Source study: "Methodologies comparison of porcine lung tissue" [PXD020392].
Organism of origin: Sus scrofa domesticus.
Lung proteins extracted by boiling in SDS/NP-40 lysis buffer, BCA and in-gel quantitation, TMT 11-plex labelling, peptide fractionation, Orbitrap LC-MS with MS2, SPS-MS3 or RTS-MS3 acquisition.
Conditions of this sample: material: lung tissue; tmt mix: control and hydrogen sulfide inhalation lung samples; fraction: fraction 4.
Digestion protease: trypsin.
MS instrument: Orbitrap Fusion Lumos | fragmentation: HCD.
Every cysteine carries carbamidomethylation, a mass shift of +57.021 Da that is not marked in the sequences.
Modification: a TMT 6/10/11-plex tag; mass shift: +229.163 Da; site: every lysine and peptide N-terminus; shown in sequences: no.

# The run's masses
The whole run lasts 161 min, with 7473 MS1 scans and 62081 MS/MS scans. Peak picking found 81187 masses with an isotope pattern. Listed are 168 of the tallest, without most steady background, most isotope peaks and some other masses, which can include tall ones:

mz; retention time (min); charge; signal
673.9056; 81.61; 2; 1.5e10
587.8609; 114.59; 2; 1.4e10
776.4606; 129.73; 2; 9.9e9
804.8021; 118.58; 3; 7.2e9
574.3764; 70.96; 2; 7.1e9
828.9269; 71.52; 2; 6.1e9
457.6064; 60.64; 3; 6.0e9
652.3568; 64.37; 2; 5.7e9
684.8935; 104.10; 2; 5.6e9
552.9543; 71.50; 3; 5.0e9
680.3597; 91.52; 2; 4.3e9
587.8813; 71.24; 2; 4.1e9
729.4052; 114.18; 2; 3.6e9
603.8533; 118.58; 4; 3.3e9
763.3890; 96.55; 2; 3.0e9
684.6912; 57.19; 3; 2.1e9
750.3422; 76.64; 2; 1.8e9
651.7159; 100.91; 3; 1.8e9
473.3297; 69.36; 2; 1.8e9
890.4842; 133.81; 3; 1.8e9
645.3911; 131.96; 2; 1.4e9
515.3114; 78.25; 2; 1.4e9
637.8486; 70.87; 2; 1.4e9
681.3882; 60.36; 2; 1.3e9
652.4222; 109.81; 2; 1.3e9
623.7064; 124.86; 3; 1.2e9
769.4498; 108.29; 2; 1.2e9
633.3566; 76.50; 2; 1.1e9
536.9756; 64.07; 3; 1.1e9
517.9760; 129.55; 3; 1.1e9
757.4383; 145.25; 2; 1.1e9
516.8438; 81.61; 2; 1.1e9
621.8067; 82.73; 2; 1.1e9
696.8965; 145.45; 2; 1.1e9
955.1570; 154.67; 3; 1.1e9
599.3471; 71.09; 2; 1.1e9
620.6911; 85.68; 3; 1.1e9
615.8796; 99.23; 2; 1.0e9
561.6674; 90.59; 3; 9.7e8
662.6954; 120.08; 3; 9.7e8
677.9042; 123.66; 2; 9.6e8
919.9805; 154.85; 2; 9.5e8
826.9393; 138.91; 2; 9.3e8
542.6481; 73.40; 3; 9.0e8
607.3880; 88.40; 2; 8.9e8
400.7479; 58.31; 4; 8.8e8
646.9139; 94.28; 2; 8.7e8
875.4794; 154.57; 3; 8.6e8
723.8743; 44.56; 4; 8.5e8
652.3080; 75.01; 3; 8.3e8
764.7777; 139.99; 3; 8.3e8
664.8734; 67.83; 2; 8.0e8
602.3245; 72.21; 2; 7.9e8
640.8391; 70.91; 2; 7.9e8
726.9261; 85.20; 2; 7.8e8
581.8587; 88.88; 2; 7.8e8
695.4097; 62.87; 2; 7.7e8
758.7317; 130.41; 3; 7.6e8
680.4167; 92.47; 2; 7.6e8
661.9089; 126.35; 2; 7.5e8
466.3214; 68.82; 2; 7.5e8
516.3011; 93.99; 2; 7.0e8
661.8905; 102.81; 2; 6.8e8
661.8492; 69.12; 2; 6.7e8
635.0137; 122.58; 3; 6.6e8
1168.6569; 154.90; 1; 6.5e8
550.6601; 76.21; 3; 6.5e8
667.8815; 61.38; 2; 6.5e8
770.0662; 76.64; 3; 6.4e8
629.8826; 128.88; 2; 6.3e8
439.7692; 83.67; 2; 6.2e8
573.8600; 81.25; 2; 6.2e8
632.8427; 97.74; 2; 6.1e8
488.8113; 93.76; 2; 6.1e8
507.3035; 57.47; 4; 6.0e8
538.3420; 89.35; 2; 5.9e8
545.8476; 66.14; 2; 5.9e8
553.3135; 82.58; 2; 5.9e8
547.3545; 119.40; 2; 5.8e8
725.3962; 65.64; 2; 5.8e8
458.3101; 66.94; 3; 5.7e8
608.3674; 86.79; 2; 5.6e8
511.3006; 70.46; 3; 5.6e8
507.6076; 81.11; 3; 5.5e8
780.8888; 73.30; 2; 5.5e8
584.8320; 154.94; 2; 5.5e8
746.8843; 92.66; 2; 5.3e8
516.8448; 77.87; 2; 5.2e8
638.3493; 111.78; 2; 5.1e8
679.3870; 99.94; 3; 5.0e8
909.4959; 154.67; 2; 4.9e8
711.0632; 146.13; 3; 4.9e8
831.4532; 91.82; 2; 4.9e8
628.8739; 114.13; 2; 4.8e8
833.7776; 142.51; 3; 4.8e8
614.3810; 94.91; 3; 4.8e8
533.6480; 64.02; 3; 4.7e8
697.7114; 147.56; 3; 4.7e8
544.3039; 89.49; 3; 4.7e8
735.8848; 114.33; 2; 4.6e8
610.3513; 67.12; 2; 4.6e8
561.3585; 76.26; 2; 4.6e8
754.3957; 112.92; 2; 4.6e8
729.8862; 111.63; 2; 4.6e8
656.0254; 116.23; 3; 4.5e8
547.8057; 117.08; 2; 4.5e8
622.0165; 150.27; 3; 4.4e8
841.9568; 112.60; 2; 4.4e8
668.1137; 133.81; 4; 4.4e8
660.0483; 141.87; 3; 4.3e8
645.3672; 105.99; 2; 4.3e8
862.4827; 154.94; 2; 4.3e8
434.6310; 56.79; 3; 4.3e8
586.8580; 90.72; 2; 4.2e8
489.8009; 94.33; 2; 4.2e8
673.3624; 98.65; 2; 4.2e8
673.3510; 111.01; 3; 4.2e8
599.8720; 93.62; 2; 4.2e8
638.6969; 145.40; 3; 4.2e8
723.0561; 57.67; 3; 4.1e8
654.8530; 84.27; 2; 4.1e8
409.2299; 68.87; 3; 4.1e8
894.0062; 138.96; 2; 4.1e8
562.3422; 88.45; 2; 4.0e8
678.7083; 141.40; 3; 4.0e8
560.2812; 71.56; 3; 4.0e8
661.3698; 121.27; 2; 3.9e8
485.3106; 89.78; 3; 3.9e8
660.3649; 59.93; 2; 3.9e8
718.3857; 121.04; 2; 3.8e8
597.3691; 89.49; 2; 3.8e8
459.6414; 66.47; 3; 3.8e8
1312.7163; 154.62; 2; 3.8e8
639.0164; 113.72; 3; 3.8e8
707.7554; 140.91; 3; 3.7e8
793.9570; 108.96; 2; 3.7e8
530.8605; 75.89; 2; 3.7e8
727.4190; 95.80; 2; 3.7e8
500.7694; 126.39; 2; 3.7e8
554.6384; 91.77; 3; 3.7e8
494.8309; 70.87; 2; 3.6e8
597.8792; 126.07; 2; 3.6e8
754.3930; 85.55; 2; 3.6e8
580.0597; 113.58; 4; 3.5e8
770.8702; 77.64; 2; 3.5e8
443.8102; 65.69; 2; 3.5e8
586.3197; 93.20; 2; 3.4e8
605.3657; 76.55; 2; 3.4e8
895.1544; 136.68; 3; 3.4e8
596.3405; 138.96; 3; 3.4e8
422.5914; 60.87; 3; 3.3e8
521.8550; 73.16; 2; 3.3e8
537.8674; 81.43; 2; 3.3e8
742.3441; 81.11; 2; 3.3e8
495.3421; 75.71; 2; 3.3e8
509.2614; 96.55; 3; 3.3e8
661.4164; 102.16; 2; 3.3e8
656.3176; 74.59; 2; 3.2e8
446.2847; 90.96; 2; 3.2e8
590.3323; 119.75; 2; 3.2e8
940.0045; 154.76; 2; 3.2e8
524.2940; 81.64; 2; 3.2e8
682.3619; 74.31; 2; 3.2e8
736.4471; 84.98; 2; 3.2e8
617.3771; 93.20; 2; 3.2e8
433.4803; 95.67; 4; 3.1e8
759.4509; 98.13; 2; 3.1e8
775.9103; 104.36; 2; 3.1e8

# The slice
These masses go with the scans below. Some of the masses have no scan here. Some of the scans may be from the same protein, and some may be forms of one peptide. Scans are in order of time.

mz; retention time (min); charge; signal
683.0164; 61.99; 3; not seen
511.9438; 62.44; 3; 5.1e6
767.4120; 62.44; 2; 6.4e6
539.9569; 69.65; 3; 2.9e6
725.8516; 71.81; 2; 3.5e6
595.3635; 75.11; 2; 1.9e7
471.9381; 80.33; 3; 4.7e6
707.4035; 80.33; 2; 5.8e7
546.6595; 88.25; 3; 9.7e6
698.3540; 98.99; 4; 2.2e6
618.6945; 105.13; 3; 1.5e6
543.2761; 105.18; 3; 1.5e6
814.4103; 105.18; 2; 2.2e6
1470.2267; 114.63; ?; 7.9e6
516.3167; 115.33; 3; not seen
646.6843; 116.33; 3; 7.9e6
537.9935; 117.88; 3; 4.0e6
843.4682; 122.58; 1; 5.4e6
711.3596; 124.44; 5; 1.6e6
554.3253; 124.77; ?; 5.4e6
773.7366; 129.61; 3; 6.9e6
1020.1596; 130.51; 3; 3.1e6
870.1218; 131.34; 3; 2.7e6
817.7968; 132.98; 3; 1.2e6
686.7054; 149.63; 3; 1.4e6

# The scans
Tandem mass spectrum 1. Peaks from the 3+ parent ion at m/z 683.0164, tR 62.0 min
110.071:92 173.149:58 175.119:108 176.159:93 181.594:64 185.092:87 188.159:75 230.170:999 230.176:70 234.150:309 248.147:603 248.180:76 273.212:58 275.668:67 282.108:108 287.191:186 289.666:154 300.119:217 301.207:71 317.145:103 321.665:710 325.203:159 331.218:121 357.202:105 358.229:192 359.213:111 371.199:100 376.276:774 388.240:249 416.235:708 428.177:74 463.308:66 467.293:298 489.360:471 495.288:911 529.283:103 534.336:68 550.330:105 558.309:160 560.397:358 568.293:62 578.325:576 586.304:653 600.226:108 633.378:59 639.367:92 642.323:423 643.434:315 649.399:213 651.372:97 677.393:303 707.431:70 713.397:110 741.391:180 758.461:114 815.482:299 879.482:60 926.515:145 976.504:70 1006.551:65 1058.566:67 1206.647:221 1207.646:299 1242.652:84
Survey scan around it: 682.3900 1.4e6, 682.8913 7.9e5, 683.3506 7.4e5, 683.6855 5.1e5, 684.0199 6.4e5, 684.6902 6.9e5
Top hit: AGHM(ox)VPSDQGDM(ox)ALK
Confidence: high, 99%
From: Carboxypeptidase (A0A8D1DKS5)
What each peak is: 376.276 is y1+ | 489.360 is y2+ | 560.397 is y3+ | 707.431 is y4+ | 879.482 is y6+ | 301.207 is b1+ | 358.229 is b2+ | 495.288 is b3+ | 248.147 is b3++ | 642.323 is b4+ | 321.665 is b4++ | 741.391 is b5+ | 371.199 is b5++ | 643.434 is y4-CH4SO+ | 758.461 is y5-CH4SO+ | 815.482 is y6-CH4SO+ | 1058.566 is y8-CH4SO+ | 1242.652 is y10-CH4SO+ | 578.325 is b4-CH4SO+ | 677.393 is b5-CH4SO+ | 976.504 is b8-CH4SO+ | 273.212 is a1+ | 467.293 is a3+ | 713.397 is a5+ | 282.108 is int(PSD-H2O) | 300.119 is int(PSD) | 428.177 is int(PSDQ) | 600.226 is int(PSDQGD) | 110.071 is Imm-H | 230.170 is whole tag

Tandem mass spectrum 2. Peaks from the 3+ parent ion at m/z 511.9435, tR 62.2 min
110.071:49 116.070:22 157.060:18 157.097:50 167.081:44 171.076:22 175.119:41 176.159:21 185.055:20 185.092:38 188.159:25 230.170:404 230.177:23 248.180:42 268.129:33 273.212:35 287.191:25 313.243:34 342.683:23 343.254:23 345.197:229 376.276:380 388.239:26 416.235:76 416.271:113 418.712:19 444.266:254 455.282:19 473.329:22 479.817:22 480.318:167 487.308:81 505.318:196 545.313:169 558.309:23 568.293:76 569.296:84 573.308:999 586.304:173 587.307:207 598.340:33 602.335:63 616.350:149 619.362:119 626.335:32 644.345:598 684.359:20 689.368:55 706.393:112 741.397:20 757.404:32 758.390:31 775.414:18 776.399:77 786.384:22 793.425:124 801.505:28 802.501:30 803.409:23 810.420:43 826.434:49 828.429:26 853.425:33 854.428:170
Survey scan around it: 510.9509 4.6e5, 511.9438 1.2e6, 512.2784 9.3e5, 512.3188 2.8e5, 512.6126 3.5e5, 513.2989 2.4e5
Top hit: DVEAPSSNEK
Confidence: high, 99%
From: NPC intracellular cholesterol transporter 1 (NPC1, P56941)
What each peak is: 376.276 is y1+ | 505.318 is y2+ | 619.362 is y3+ | 706.393 is y4+ | 793.425 is y5+ | 345.197 is b1+ | 444.266 is b2+ | 573.308 is b3+ | 644.345 is b4+ | 741.397 is b5+ | 828.429 is b6+ | 487.308 is y2-H2O+ | 602.335 is y3-NH3+ | 689.368 is y4-NH3+ | 775.414 is y5-H2O+ | 776.399 is y5-NH3+ | 626.335 is b4-H2O+ | 810.420 is b6-H2O+ | 416.271 is a2+ | 545.313 is a3+ | 616.350 is a4+ | 157.097 is int(PS-CO) | 167.081 is int(PS-H2O) | 185.092 is int(PS) | 230.170 is whole tag

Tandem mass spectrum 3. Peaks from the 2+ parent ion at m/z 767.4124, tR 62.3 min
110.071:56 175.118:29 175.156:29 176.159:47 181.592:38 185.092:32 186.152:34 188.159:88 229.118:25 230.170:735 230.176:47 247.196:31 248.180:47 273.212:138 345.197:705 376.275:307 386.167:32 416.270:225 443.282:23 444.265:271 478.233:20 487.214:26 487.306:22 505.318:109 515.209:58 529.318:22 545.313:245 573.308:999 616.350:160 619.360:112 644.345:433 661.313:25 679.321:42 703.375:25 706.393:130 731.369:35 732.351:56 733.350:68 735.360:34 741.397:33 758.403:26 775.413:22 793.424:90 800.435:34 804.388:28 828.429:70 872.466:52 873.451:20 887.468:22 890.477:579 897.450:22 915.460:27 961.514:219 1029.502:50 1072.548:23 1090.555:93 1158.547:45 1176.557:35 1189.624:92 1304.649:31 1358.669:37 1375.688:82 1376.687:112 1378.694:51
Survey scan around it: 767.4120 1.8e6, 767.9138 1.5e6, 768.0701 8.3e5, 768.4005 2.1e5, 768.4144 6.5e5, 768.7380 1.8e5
The same neutral mass as scan 2, at another charge and at about the same time. The peaks in common include scan 2's b4+, b5+, b6+, y1+, y2+, y3+, y4+ and y5+.
Top hit: DVEAPSSNEK
Confidence: high, 99%
From: NPC intracellular cholesterol transporter 1 (NPC1, P56941)
What each peak is: 376.275 is y1+ | 505.318 is y2+ | 619.360 is y3+ | 706.393 is y4+ | 793.424 is y5+ | 890.477 is y6+ | 961.514 is y7+ | 1090.555 is y8+ | 1189.624 is y9+ | 345.197 is b1+ | 444.265 is b2+ | 573.308 is b3+ | 644.345 is b4+ | 741.397 is b5+ | 828.429 is b6+ | 915.460 is b7+ | 1029.502 is b8+ | 1158.547 is b9+ | 487.306 is y2-H2O+ | 775.413 is y5-H2O+ | 872.466 is y6-H2O+ | 873.451 is y6-NH3+ | 1072.548 is y8-H2O+ | 897.450 is b7-H2O+ | 416.270 is a2+ | 545.313 is a3+ | 616.350 is a4+ | 800.435 is a6+ | 887.468 is a7+ | 758.403 is precursor-H2O++ | 185.092 is int(PS) | 229.118 is int(VE) | 386.167 is int(PSSN) | 515.209 is int(PSSNE) | 230.170 is whole tag

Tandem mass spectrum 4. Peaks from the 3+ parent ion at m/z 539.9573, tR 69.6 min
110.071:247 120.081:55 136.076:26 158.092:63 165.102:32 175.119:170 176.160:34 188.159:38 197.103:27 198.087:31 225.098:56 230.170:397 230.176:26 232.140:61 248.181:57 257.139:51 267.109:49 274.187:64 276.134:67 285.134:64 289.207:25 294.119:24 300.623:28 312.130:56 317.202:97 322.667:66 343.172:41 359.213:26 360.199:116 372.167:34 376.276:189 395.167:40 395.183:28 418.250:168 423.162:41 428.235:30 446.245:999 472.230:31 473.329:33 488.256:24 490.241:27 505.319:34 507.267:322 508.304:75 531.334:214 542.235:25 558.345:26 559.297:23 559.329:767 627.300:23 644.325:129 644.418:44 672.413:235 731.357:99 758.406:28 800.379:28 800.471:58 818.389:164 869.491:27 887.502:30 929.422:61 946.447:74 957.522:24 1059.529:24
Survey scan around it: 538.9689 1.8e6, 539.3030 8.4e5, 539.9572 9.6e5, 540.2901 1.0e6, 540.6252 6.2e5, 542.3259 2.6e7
Top hit: SEIIQSSHFQGR
Confidence: high, 99%
From: Focadhesin (FOCAD, A0A8D1HEG3)
What each peak is: 175.119 is y1+ | 232.140 is y2+ | 360.199 is y3+ | 507.267 is y4+ | 644.325 is y5+ | 322.667 is y5++ | 731.357 is y6+ | 818.389 is y7+ | 946.447 is y8+ | 1059.529 is y9+ | 317.202 is b1+ | 446.245 is b2+ | 559.329 is b3+ | 672.413 is b4+ | 800.471 is b5+ | 887.502 is b6+ | 158.092 is y1-NH3+ | 343.172 is y3-NH3+ | 490.241 is y4-NH3+ | 627.300 is y5-NH3+ | 800.379 is y7-H2O+ | 929.422 is y8-NH3+ | 428.235 is b2-H2O+ | 869.491 is b6-H2O+ | 289.207 is a1+ | 418.250 is a2+ | 531.334 is a3+ | 644.418 is a4+ | 197.103 is int(SH-CO) | 225.098 is int(SH) | 257.139 is int(HF-CO) | 276.134 is int(FQ) | 285.134 is int(HF) | 294.119 is int(SSH-H2O) | 312.130 is int(SSH) | 372.167 is int(SHF) | 110.071 is Imm-H | 120.081 is Imm-F | 230.170 is whole tag

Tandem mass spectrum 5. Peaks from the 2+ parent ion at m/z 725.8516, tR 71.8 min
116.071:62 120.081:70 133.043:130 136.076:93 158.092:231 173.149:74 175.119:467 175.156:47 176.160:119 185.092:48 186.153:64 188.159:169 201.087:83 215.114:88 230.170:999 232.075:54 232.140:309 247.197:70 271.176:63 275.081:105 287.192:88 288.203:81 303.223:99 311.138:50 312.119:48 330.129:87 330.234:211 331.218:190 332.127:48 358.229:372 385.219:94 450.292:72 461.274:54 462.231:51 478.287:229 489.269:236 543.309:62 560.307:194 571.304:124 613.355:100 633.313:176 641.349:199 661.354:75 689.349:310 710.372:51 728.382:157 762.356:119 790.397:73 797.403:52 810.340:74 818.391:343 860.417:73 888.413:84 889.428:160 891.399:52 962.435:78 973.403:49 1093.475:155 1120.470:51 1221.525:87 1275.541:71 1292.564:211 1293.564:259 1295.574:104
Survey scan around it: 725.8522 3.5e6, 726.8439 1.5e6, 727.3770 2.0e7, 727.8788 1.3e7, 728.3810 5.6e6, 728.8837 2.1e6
Top hit: QMAEEACNLR
Confidence: high, 99%
From: C-type lectin domain family 14 member A (CLEC14A, F1SHL0)
What each peak is: 175.119 is y1+ | 288.203 is y2+ | 633.313 is y5+ | 762.356 is y6+ | 891.399 is y7+ | 962.435 is y8+ | 1093.475 is y9+ | 358.229 is b1+ | 489.269 is b2+ | 560.307 is b3+ | 689.349 is b4+ | 818.391 is b5+ | 889.428 is b6+ | 158.092 is y1-NH3+ | 271.176 is y2-NH3+ | 385.219 is y3-NH3+ | 330.234 is a1+ | 461.274 is a2+ | 661.354 is a4+ | 790.397 is a5+ | 312.119 is int(AEE-H2O) | 330.129 is int(AEE) | 332.127 is int(MAE) | 133.043 is Imm-C(cam) | 230.170 is whole tag

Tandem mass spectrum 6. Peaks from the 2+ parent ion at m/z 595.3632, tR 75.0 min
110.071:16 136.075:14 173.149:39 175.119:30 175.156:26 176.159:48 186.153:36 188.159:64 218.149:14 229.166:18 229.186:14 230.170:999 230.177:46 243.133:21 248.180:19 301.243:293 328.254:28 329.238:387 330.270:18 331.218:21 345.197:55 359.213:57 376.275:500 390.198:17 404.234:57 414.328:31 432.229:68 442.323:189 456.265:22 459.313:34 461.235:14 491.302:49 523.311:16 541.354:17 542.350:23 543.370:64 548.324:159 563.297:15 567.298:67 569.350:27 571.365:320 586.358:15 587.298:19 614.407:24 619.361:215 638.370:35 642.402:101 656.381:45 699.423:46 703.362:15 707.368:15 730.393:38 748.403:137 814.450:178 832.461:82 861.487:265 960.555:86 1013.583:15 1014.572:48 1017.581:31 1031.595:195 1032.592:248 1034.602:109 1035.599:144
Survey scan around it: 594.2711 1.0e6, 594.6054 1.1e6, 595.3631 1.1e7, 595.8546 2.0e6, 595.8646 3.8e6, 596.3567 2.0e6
Top hit: VLEAGDK
Confidence: high, 99%
From: Actin binding LIM protein 1 (ABLIM1, A0A8D0P1G8)
What each peak is: 376.275 is y1+ | 491.302 is y2+ | 548.324 is y3+ | 619.361 is y4+ | 748.403 is y5+ | 861.487 is y6+ | 329.238 is b1+ | 442.323 is b2+ | 571.365 is b3+ | 642.402 is b4+ | 699.423 is b5+ | 814.450 is b6+ | 730.393 is y5-H2O+ | 301.243 is a1+ | 414.328 is a2+ | 543.370 is a3+ | 614.407 is a4+ | 586.358 is precursor-H2O++ | 243.133 is int(LE) | 230.170 is whole tag

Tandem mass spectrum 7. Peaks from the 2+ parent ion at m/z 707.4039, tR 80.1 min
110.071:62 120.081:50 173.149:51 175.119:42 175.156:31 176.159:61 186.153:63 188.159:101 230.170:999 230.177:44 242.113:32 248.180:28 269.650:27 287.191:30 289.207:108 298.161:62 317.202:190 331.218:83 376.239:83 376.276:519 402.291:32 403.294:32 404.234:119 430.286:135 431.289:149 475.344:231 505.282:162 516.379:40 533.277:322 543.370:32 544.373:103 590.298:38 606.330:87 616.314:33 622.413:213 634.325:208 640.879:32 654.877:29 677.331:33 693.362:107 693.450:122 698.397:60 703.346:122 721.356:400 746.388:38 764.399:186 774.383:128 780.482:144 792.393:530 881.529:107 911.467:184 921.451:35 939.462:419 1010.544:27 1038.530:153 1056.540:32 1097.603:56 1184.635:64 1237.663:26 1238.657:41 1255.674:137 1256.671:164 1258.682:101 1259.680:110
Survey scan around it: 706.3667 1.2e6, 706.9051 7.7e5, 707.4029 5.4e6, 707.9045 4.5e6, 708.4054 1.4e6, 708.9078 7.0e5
Top hit: SSETSAFVK
Confidence: high, 99%
From: Carboxypeptidase (A0A8D1DKS5)
What each peak is: 376.276 is y1+ | 475.344 is y2+ | 622.413 is y3+ | 693.450 is y4+ | 780.482 is y5+ | 881.529 is y6+ | 1097.603 is y8+ | 317.202 is b1+ | 404.234 is b2+ | 533.277 is b3+ | 634.325 is b4+ | 721.356 is b5+ | 792.393 is b6+ | 939.462 is b7+ | 1038.530 is b8+ | 616.314 is b4-H2O+ | 703.346 is b5-H2O+ | 774.383 is b6-H2O+ | 921.451 is b7-H2O+ | 289.207 is a1+ | 376.239 is a2+ | 505.282 is a3+ | 606.330 is a4+ | 693.362 is a5+ | 764.399 is a6+ | 911.467 is a7+ | 698.397 is precursor-H2O++ | 120.081 is Imm-F | 230.170 is whole tag

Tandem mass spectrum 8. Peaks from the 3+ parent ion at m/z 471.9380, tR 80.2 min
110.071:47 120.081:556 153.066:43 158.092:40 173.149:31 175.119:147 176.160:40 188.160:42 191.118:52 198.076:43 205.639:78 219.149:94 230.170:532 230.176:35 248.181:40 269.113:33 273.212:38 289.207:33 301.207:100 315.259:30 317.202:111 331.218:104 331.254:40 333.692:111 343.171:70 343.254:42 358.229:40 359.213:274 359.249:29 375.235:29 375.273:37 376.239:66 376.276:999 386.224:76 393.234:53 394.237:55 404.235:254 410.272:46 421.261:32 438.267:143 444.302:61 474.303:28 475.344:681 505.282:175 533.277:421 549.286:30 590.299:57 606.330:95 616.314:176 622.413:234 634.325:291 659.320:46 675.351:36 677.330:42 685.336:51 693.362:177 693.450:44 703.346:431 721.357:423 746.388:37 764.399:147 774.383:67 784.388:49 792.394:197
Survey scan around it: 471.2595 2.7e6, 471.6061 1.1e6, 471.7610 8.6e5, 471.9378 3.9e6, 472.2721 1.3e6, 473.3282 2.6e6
The same neutral mass as scan 7, at another charge and at about the same time. Recurring here: scan 7's b3+, b4+, b5+, b6+, y1+, y2+, y3+ and y4+.
Top hit: SSETSAFVK
Confidence: high, 99%
From: Carboxypeptidase (A0A8D1DKS5)
What each peak is: 376.276 is y1+ | 475.344 is y2+ | 622.413 is y3+ | 693.450 is y4+ | 317.202 is b1+ | 404.235 is b2+ | 533.277 is b3+ | 634.325 is b4+ | 721.357 is b5+ | 792.394 is b6+ | 359.249 is y1-NH3+ | 386.224 is b2-H2O+ | 616.314 is b4-H2O+ | 703.346 is b5-H2O+ | 774.383 is b6-H2O+ | 289.207 is a1+ | 376.239 is a2+ | 505.282 is a3+ | 606.330 is a4+ | 693.362 is a5+ | 764.399 is a6+ | 120.081 is Imm-F | 230.170 is whole tag

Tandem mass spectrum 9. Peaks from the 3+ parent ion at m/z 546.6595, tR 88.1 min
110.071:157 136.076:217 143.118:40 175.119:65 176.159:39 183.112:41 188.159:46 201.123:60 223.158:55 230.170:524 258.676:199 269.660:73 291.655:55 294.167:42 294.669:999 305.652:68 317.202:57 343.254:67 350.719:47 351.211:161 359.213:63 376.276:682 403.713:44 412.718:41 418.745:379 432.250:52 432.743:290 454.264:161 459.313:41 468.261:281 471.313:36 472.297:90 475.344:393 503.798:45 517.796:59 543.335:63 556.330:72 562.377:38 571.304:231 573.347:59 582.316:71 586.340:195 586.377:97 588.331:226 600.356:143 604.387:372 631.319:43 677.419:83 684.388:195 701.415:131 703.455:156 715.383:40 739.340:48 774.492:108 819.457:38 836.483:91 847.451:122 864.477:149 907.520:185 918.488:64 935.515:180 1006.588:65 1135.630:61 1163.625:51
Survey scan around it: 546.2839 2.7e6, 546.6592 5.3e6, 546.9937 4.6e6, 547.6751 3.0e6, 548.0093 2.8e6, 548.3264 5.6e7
Top hit: RSDLYAVEVK
Confidence: high, 99%
From: Omega-amidase NIT2 (NIT2, A0A4X1UTE7)
What each peak is: 376.276 is y1+ | 475.344 is y2+ | 604.387 is y3+ | 703.455 is y4+ | 774.492 is y5+ | 588.331 is b3+ | 294.669 is b3++ | 701.415 is b4+ | 351.211 is b4++ | 864.477 is b5+ | 432.743 is b5++ | 935.515 is b6+ | 468.261 is b6++ | 517.796 is b7++ | 1163.625 is b8+ | 582.316 is b8++ | 586.377 is y3-H2O+ | 571.304 is b3-NH3+ | 684.388 is b4-NH3+ | 847.451 is b5-NH3+ | 918.488 is b6-NH3+ | 836.483 is a5+ | 907.520 is a6+ | 1135.630 is a8+ | 136.076 is Imm-Y | 230.170 is whole tag

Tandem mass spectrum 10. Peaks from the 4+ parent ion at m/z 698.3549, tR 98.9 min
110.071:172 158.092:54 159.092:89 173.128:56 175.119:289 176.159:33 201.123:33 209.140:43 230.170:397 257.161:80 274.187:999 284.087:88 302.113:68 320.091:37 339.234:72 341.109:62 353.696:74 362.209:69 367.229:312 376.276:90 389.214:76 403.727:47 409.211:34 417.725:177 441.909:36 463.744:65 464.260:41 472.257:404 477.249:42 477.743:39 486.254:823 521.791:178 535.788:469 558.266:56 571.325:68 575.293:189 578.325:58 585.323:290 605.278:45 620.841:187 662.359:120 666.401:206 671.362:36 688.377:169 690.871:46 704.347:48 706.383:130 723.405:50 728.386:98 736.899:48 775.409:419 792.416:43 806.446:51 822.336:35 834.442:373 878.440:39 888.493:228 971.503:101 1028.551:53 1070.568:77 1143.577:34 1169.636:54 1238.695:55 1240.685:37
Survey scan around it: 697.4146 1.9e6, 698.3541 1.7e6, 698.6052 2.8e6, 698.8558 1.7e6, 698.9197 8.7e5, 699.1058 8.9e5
Top hit: HPNQQHVVATGGQDGM(ox)LSIWDVR
Confidence: high, 99%
From: Nucleoporin 43 (A0A8D1SM88)
What each peak is: 175.119 is y1+ | 274.187 is y2+ | 389.214 is y3+ | 575.293 is y4+ | 688.377 is y5+ | 775.409 is y6+ | 888.493 is y7+ | 367.229 is b1+ | 578.325 is b3+ | 706.383 is b4+ | 353.696 is b4++ | 834.442 is b5+ | 417.725 is b5++ | 971.503 is b6+ | 486.254 is b6++ | 1070.568 is b7+ | 535.788 is b7++ | 1169.636 is b8+ | 585.323 is b8++ | 1240.685 is b9+ | 620.841 is b9++ | 671.362 is b10++ | 728.386 is b12++ | 792.416 is b13++ | 878.440 is b15++ | 158.092 is y1-NH3+ | 257.161 is y2-NH3+ | 558.266 is y4-NH3+ | 1028.551 is y9-CH4SO+ | 1143.577 is y10-CH4SO+ | 409.211 is b5-NH3++ | 477.249 is b6-H2O++ | 477.743 is b6-NH3++ | 662.359 is b10-H2O++ | 690.871 is b11-H2O++ | 339.234 is a1+ | 806.446 is a5+ | 173.128 is int(LS-CO) | 201.123 is int(LS) | 302.113 is int(WD) | 320.091 is int(DGM(ox)) | 464.260 is int(QHVV) | 605.278 is int(PNQQH) | 704.347 is int(PNQQHV) | 110.071 is Imm-H | 159.092 is Imm-W | 230.170 is whole tag

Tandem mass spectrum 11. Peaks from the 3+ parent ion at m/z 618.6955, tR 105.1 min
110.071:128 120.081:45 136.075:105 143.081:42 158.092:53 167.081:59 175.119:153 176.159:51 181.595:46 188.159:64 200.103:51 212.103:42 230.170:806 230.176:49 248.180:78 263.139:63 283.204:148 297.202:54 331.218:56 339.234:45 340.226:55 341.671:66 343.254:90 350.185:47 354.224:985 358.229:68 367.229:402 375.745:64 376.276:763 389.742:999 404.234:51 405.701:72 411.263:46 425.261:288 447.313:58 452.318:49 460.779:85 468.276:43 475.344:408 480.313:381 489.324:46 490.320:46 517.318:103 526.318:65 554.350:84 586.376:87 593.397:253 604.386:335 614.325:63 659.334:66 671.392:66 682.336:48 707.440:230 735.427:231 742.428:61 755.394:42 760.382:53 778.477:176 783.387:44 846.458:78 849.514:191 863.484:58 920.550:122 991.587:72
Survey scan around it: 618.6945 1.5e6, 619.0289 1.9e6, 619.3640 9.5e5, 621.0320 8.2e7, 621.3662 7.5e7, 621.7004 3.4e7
Top hit: HLINAAAAQMEVK
Confidence: high, 99%
From: Maestro heat like repeat family member 1 (A0A4X1UPW3)
What each peak is: 376.276 is y1+ | 475.344 is y2+ | 604.386 is y3+ | 735.427 is y4+ | 863.484 is y5+ | 367.229 is b1+ | 480.313 is b2+ | 593.397 is b3+ | 297.202 is b3++ | 707.440 is b4+ | 354.224 is b4++ | 778.477 is b5+ | 389.742 is b5++ | 849.514 is b6+ | 425.261 is b6++ | 920.550 is b7+ | 460.779 is b7++ | 991.587 is b8+ | 586.376 is y3-H2O+ | 846.458 is y5-NH3+ | 339.234 is a1+ | 452.318 is a2+ | 143.081 is int(AA) | 200.103 is int(AQ) | 110.071 is Imm-H | 230.170 is whole tag

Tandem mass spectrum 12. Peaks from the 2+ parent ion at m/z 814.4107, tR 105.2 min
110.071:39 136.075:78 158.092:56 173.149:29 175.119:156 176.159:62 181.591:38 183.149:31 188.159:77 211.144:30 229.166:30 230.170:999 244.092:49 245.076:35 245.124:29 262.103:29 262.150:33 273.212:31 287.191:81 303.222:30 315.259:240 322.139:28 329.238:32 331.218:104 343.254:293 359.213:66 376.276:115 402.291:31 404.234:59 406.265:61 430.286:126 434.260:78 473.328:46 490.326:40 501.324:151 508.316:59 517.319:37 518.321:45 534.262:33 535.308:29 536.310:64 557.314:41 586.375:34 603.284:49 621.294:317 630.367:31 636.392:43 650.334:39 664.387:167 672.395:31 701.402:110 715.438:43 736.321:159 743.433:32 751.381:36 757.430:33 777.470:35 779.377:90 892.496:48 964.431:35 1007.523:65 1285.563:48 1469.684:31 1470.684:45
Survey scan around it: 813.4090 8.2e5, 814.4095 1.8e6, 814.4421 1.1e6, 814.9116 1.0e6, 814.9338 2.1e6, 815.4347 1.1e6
Top hit: LSAYLDDSGSQSR
Confidence: high, 99%
From: Focadhesin (FOCAD, A0A8D1HEG3)
What each peak is: 175.119 is y1+ | 262.150 is y2+ | 534.262 is y5+ | 621.294 is y6+ | 736.321 is y7+ | 964.431 is y9+ | 1285.563 is y12+ | 343.254 is b1+ | 430.286 is b2+ | 501.324 is b3+ | 664.387 is b4+ | 777.470 is b5+ | 892.496 is b6+ | 1007.523 is b7+ | 158.092 is y1-NH3+ | 245.124 is y2-NH3+ | 603.284 is y6-H2O+ | 315.259 is a1+ | 402.291 is a2+ | 473.328 is a3+ | 636.392 is a4+ | 322.139 is int(SAY) | 136.075 is Imm-Y | 230.170 is whole tag

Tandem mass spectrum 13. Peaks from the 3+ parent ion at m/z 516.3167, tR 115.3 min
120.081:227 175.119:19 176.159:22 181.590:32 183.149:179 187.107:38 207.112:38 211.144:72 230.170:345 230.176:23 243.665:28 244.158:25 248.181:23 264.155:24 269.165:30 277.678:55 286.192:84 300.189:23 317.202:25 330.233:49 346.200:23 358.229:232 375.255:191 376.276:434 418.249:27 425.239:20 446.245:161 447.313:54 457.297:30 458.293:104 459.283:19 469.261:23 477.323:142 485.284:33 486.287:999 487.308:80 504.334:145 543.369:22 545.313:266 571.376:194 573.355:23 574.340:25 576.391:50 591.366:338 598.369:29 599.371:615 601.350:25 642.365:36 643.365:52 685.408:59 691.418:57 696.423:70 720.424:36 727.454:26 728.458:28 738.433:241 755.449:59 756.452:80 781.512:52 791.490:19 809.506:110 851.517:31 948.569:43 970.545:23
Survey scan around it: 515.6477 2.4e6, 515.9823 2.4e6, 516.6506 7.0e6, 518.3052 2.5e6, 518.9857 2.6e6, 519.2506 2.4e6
Top hit: QQIPIFSQK
Confidence: high, 99%
From: Omega-amidase NIT2 (NIT2, A0A4X1UTE7)
What each peak is: 376.276 is y1+ | 504.334 is y2+ | 591.366 is y3+ | 738.433 is y4+ | 851.517 is y5+ | 948.569 is y6+ | 358.229 is b1+ | 486.287 is b2+ | 599.371 is b3+ | 696.423 is b4+ | 809.506 is b5+ | 487.308 is y2-NH3+ | 244.158 is y2-NH3++ | 573.355 is y3-H2O+ | 574.340 is y3-NH3+ | 720.424 is y4-H2O+ | 469.261 is b2-NH3+ | 791.490 is b5-H2O+ | 330.233 is a1+ | 458.293 is a2+ | 571.376 is a3+ | 781.512 is a5+ | 183.149 is int(IP-CO) | 211.144 is int(IP) | 120.081 is Imm-F | 230.170 is whole tag
Probably mixed in: SEVPLVDVTK (3+), giving 446.245 is b2+ | 477.323 is y2+ | 545.313 is b3+ | 576.391 is y3+ | 642.365 is b4+ | 691.418 is y4+ | 755.449 is b5+

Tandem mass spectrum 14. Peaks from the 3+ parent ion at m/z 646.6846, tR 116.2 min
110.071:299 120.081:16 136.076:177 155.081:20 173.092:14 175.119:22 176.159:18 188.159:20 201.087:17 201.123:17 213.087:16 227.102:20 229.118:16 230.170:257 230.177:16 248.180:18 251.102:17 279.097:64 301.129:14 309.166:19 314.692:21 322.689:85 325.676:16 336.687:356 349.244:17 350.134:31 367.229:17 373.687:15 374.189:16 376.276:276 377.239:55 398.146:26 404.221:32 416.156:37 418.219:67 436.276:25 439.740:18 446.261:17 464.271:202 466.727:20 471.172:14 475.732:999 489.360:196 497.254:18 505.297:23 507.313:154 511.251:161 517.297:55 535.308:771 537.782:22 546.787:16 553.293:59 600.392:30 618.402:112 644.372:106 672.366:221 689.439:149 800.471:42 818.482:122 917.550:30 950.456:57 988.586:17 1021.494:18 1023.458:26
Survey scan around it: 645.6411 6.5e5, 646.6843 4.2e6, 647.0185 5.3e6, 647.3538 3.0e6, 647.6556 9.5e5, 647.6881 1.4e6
Top hit: FSAHYDAVEAELK
Confidence: high, 99%
From: Family with sequence similarity 50 member A (FAM50A, A0A8D1F4U1)
What each peak is: 376.276 is y1+ | 489.360 is y2+ | 618.402 is y3+ | 689.439 is y4+ | 818.482 is y5+ | 917.550 is y6+ | 988.586 is y7+ | 377.239 is b1+ | 464.271 is b2+ | 535.308 is b3+ | 672.366 is b4+ | 336.687 is b4++ | 418.219 is b5++ | 950.456 is b6+ | 475.732 is b6++ | 1021.494 is b7+ | 511.251 is b7++ | 600.392 is y3-H2O+ | 800.471 is y5-H2O+ | 446.261 is b2-H2O+ | 517.297 is b3-H2O+ | 466.727 is b6-H2O++ | 349.244 is a1+ | 436.276 is a2+ | 507.313 is a3+ | 644.372 is a4+ | 173.092 is int(EA-CO) | 201.087 is int(EA) | 201.123 is int(VE-CO) | 229.118 is int(VE) | 251.102 is int(YD-CO) | 279.097 is int(YD) | 301.129 is int(HY) | 350.134 is int(YDA) | 416.156 is int(HYD) | 110.071 is Imm-H | 120.081 is Imm-F | 136.076 is Imm-Y | 230.170 is whole tag

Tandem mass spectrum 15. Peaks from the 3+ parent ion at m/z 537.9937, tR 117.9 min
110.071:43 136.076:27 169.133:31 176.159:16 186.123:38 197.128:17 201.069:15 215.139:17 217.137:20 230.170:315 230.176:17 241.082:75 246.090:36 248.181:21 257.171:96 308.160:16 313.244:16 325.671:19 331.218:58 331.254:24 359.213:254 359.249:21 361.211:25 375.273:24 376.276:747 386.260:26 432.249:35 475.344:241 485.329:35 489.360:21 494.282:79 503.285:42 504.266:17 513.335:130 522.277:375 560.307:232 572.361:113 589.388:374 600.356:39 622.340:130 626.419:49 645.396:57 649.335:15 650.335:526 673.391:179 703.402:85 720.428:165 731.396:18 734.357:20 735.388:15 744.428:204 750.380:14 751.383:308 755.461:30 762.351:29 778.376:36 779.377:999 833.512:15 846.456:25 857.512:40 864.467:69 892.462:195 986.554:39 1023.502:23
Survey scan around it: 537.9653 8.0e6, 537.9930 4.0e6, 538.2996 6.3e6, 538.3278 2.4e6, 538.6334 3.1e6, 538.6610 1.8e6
Top hit: MAAGIALELHK
Confidence: high, 99%
From: Carboxypeptidase (A0A8D1DKS5)
What each peak is: 376.276 is y1+ | 513.335 is y2+ | 257.171 is y2++ | 626.419 is y3+ | 755.461 is y4+ | 361.211 is b1+ | 432.249 is b2+ | 503.285 is b3+ | 560.307 is b4+ | 673.391 is b5+ | 744.428 is b6+ | 857.512 is b7+ | 986.554 is b8+ | 359.249 is y1-NH3+ | 645.396 is a5+ | 110.071 is Imm-H | 230.170 is whole tag
Probably mixed in: EYQELMNVK (3+), giving 475.344 is y2+ | 522.277 is b2+ | 589.388 is y3+ | 650.335 is b3+ | 720.428 is y4+ | 779.377 is b4+ | 833.512 is y5+ | 892.462 is b5+ | 1023.502 is b6+

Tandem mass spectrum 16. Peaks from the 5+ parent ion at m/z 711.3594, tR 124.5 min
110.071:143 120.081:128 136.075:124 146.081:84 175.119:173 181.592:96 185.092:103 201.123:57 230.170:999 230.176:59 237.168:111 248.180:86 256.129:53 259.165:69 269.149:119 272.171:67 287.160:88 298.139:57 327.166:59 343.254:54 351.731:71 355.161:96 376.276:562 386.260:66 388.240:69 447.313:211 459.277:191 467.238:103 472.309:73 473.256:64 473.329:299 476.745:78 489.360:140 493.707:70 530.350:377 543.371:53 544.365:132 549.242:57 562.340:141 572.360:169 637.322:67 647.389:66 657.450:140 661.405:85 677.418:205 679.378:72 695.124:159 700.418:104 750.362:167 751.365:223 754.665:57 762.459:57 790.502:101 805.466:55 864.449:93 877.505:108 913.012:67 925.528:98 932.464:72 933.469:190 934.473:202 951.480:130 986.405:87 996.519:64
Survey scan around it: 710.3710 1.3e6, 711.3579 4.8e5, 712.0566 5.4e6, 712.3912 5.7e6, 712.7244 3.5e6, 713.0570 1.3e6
Top hit: no peptide assigned

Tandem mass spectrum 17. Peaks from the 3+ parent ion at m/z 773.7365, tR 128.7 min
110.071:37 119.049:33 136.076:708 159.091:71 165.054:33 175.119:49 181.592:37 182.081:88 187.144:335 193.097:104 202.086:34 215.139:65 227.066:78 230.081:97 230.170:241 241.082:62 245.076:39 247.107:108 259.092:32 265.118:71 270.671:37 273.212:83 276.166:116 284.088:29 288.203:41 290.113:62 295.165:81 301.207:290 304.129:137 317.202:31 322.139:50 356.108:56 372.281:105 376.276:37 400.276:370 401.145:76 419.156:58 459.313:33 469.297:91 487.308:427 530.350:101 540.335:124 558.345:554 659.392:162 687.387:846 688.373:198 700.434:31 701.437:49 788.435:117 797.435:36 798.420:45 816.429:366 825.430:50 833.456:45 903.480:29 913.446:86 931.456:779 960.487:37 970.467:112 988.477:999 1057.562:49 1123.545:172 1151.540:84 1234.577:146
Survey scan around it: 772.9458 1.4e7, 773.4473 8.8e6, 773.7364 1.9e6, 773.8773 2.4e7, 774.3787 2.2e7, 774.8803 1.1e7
Top hit: IETDHWPGPPSLAAVGADTR
Confidence: fairly high, 90%
From: Actin binding LIM protein 1 (ABLIM1, A0A8D0P1G8)
What each peak is: 175.119 is y1+ | 276.166 is y2+ | 1057.562 is y11+ | 688.373 is b4+ | 825.430 is b5+ | 797.435 is a5+ | 110.071 is Imm-H | 159.091 is Imm-W | 230.170 is whole tag

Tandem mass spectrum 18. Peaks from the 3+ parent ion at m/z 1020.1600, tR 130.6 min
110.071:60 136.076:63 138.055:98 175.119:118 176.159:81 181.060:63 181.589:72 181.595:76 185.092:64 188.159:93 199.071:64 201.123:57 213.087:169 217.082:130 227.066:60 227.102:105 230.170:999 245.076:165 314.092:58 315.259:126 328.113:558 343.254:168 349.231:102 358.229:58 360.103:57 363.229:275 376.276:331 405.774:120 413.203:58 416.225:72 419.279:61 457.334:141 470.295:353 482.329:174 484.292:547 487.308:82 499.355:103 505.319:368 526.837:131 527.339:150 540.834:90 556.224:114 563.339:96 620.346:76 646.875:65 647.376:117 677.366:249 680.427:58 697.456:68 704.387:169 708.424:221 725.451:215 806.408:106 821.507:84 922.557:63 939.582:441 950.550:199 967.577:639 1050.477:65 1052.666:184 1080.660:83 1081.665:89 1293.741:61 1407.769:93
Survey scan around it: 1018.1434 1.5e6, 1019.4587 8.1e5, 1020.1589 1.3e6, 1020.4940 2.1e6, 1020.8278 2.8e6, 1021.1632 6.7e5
Top hit: IRPEIEIPDDLDEDEDEEGDEK
Confidence: high, 99%
From: Focadhesin (FOCAD, A0A8D1HEG3)
What each peak is: 376.276 is y1+ | 505.319 is y2+ | 620.346 is y3+ | 677.366 is y4+ | 806.408 is y5+ | 1050.477 is y7+ | 343.254 is b1+ | 499.355 is b2+ | 725.451 is b4+ | 363.229 is b4++ | 967.577 is b6+ | 484.292 is b6++ | 1080.660 is b7+ | 540.834 is b7++ | 646.875 is b9++ | 1407.769 is b10+ | 704.387 is b10++ | 487.308 is y2-H2O+ | 482.329 is b2-NH3+ | 708.424 is b4-NH3+ | 821.507 is b5-NH3+ | 950.550 is b6-NH3+ | 315.259 is a1+ | 697.456 is a4+ | 939.582 is a6+ | 1052.666 is a7+ | 185.092 is int(PD-CO) | 213.087 is int(PD) | 217.082 is int(DE-CO) | 227.066 is int(DE-H2O) | 227.102 is int(PE) | 245.076 is int(DE) | 328.113 is int(PDD) | 360.103 is int(DED) | 556.224 is int(PDDLD) | 230.170 is whole tag | 1081.665 is b7+ isotope

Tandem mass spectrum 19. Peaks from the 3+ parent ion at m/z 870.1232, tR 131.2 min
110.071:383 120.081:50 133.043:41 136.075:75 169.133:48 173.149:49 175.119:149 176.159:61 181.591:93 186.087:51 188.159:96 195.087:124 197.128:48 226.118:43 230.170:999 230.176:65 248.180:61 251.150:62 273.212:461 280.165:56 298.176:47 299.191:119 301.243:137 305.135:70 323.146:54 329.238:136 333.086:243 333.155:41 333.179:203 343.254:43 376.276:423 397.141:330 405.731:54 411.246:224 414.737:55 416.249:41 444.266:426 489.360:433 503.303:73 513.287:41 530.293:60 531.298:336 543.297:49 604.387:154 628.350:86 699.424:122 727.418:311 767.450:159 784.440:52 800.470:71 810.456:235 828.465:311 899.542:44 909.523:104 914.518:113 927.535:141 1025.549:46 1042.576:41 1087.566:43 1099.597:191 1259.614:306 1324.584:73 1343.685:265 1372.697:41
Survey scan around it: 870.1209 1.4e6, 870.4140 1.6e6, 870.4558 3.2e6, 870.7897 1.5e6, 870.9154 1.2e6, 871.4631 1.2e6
Top hit: VDSPVTVCGDIHGQFYDLK
Confidence: high, 99%
From: Serine/threonine-protein phosphatase (PPP4C, A0A8D1AJB9)
What each peak is: 376.276 is y1+ | 489.360 is y2+ | 604.387 is y3+ | 767.450 is y4+ | 914.518 is y5+ | 1042.576 is y6+ | 1099.597 is y7+ | 329.238 is b1+ | 444.266 is b2+ | 531.298 is b3+ | 628.350 is b4+ | 727.418 is b5+ | 828.465 is b6+ | 927.535 is b7+ | 1087.566 is b8+ | 1259.614 is b10+ | 1372.697 is b11+ | 1025.549 is y6-NH3+ | 513.287 is b3-H2O+ | 810.456 is b6-H2O+ | 909.523 is b7-H2O+ | 301.243 is a1+ | 503.303 is a3+ | 699.424 is a5+ | 800.470 is a6+ | 899.542 is a7+ | 169.133 is int(PV-CO) | 186.087 is int(GQ) | 195.087 is int(HG) | 197.128 is int(PV) | 251.150 is int(IH) | 280.165 is int(PVT-H2O) | 298.176 is int(PVT) | 323.146 is int(HGQ) | 333.086 is int(CGD) | 333.155 is int(GQF) | 110.071 is Imm-H | 120.081 is Imm-F | 133.043 is Imm-C(cam) | 136.075 is Imm-Y | 230.170 is whole tag

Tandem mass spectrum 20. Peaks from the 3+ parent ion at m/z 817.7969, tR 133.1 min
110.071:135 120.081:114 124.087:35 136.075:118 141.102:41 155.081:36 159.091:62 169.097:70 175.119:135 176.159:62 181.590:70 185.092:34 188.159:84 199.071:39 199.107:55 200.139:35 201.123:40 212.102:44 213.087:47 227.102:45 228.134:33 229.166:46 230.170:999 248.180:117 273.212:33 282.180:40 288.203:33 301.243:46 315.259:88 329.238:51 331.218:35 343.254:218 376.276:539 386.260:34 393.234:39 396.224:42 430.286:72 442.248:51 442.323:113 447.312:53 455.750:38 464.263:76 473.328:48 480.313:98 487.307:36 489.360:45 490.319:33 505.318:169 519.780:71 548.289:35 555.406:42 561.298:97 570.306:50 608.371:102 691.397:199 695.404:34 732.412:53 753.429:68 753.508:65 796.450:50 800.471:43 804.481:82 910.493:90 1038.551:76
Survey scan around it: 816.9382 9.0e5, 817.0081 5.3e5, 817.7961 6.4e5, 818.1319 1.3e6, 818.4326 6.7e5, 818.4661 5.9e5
Top hit: IHQSTNQTPALNLLWEK
Confidence: high, 99%
From: Focadhesin (FOCAD, A0A8D1HEG3)
What each peak is: 376.276 is y1+ | 505.318 is y2+ | 691.397 is y3+ | 804.481 is y4+ | 343.254 is b1+ | 480.313 is b2+ | 608.371 is b3+ | 695.404 is b4+ | 796.450 is b5+ | 910.493 is b6+ | 455.750 is b6++ | 1038.551 is b7+ | 519.780 is b7++ | 570.306 is b8++ | 487.307 is y2-H2O+ | 561.298 is b8-H2O++ | 315.259 is a1+ | 282.180 is int(PAL) | 396.224 is int(PALN) | 110.071 is Imm-H | 159.091 is Imm-W | 230.170 is whole tag

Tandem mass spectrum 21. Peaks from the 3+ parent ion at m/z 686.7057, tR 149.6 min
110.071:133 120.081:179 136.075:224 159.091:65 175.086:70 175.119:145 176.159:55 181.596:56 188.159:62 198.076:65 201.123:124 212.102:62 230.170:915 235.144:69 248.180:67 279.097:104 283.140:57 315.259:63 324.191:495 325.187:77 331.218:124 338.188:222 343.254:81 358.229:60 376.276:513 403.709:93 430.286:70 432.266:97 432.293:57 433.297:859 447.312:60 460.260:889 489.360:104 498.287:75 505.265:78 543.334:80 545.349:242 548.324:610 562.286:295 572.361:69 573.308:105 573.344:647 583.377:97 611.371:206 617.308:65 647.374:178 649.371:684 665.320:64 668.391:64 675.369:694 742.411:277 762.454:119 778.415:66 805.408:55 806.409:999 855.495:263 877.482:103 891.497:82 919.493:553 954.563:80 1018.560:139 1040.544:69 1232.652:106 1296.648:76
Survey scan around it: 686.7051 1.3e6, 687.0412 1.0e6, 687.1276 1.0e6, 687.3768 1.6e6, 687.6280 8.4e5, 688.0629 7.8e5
Top hit: GAM(ox)GIMLVYDITN(deam)GK
Confidence: high, 99%
From: small monomeric GTPase (RAB10, A0A5G2QAT3)
What each peak is: 376.276 is y1+ | 433.297 is y2+ | 548.324 is y3+ | 649.371 is y4+ | 325.187 is y4++ | 762.454 is y5+ | 877.482 is y6+ | 1040.544 is y7+ | 358.229 is b2+ | 505.265 is b3+ | 562.286 is b4+ | 675.369 is b5+ | 806.409 is b6+ | 919.493 is b7+ | 1018.560 is b8+ | 1296.648 is b10+ | 498.287 is b4-CH4SO+ | 611.371 is b5-CH4SO+ | 742.411 is b6-CH4SO+ | 855.495 is b7-CH4SO+ | 954.563 is b8-CH4SO+ | 1232.652 is b10-CH4SO+ | 647.374 is a5+ | 778.415 is a6+ | 891.497 is a7+ | 279.097 is int(YD) | 136.075 is Imm-Y | 230.170 is whole tag

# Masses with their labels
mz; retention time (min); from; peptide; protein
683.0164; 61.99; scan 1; AGHM(ox)VPSDQGDM(ox)ALK; Carboxypeptidase (A0A8D1DKS5)
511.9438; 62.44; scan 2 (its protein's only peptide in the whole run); DVEAPSSNEK; NPC1 (rests on one peptide)
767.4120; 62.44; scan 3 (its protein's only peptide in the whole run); DVEAPSSNEK; NPC1 (rests on one peptide)
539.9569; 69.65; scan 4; SEIIQSSHFQGR; FOCAD
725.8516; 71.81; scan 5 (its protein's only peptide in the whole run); QMAEEACNLR; CLEC14A (rests on one peptide)
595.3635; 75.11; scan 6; VLEAGDK; ABLIM1
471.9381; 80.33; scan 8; SSETSAFVK; Carboxypeptidase (A0A8D1DKS5)
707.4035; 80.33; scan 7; SSETSAFVK; Carboxypeptidase (A0A8D1DKS5)
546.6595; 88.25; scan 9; RSDLYAVEVK; NIT2
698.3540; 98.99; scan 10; HPNQQHVVATGGQDGM(ox)LSIWDVR; Nucleoporin 43 (A0A8D1SM88)
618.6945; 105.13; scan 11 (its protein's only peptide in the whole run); HLINAAAAQMEVK; Maestro heat like repeat family member 1 (A0A4X1UPW3) (rests on one peptide)
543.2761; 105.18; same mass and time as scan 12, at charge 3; LSAYLDDSGSQSR; FOCAD
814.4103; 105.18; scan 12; LSAYLDDSGSQSR; FOCAD
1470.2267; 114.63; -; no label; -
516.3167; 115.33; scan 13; QQIPIFSQK; NIT2
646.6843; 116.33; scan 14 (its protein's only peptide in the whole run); FSAHYDAVEAELK; FAM50A (rests on one peptide)
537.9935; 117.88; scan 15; MAAGIALELHK; Carboxypeptidase (A0A8D1DKS5)
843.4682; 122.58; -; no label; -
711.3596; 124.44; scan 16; no label; -
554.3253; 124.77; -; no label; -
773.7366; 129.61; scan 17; IETDHWPGPPSLAAVGADTR; ABLIM1
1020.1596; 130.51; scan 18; IRPEIEIPDDLDEDEDEEGDEK; FOCAD
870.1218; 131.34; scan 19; VDSPVTVCGDIHGQFYDLK; PPP4C
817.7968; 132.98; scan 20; IHQSTNQTPALNLLWEK; FOCAD
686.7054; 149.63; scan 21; GAM(ox)GIMLVYDITN(deam)GK; RAB10

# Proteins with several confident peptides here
- Scans 1, 7, 8 and 15: 3 peptides of Carboxypeptidase (A0A8D1DKS5). These scans cover residues 224-234, 463-471 and 484-498 of its 514 residues.
- Scans 4, 12, 18 and 20: 4 peptides of Focadhesin (FOCAD, A0A8D1HEG3). These scans cover residues 95-111, 788-809, 1230-1242 and 1356-1367 of its 1867 residues.
- Scans 6 and 17: 2 peptides of Actin binding LIM protein 1 (ABLIM1, A0A8D0P1G8). These scans cover residues 296-302 and 620-639 of its 836 residues.
- Scans 9 and 13: 2 peptides of Omega-amidase NIT2 (NIT2, A0A4X1UTE7). These scans cover residues 286-304 of its 306 residues.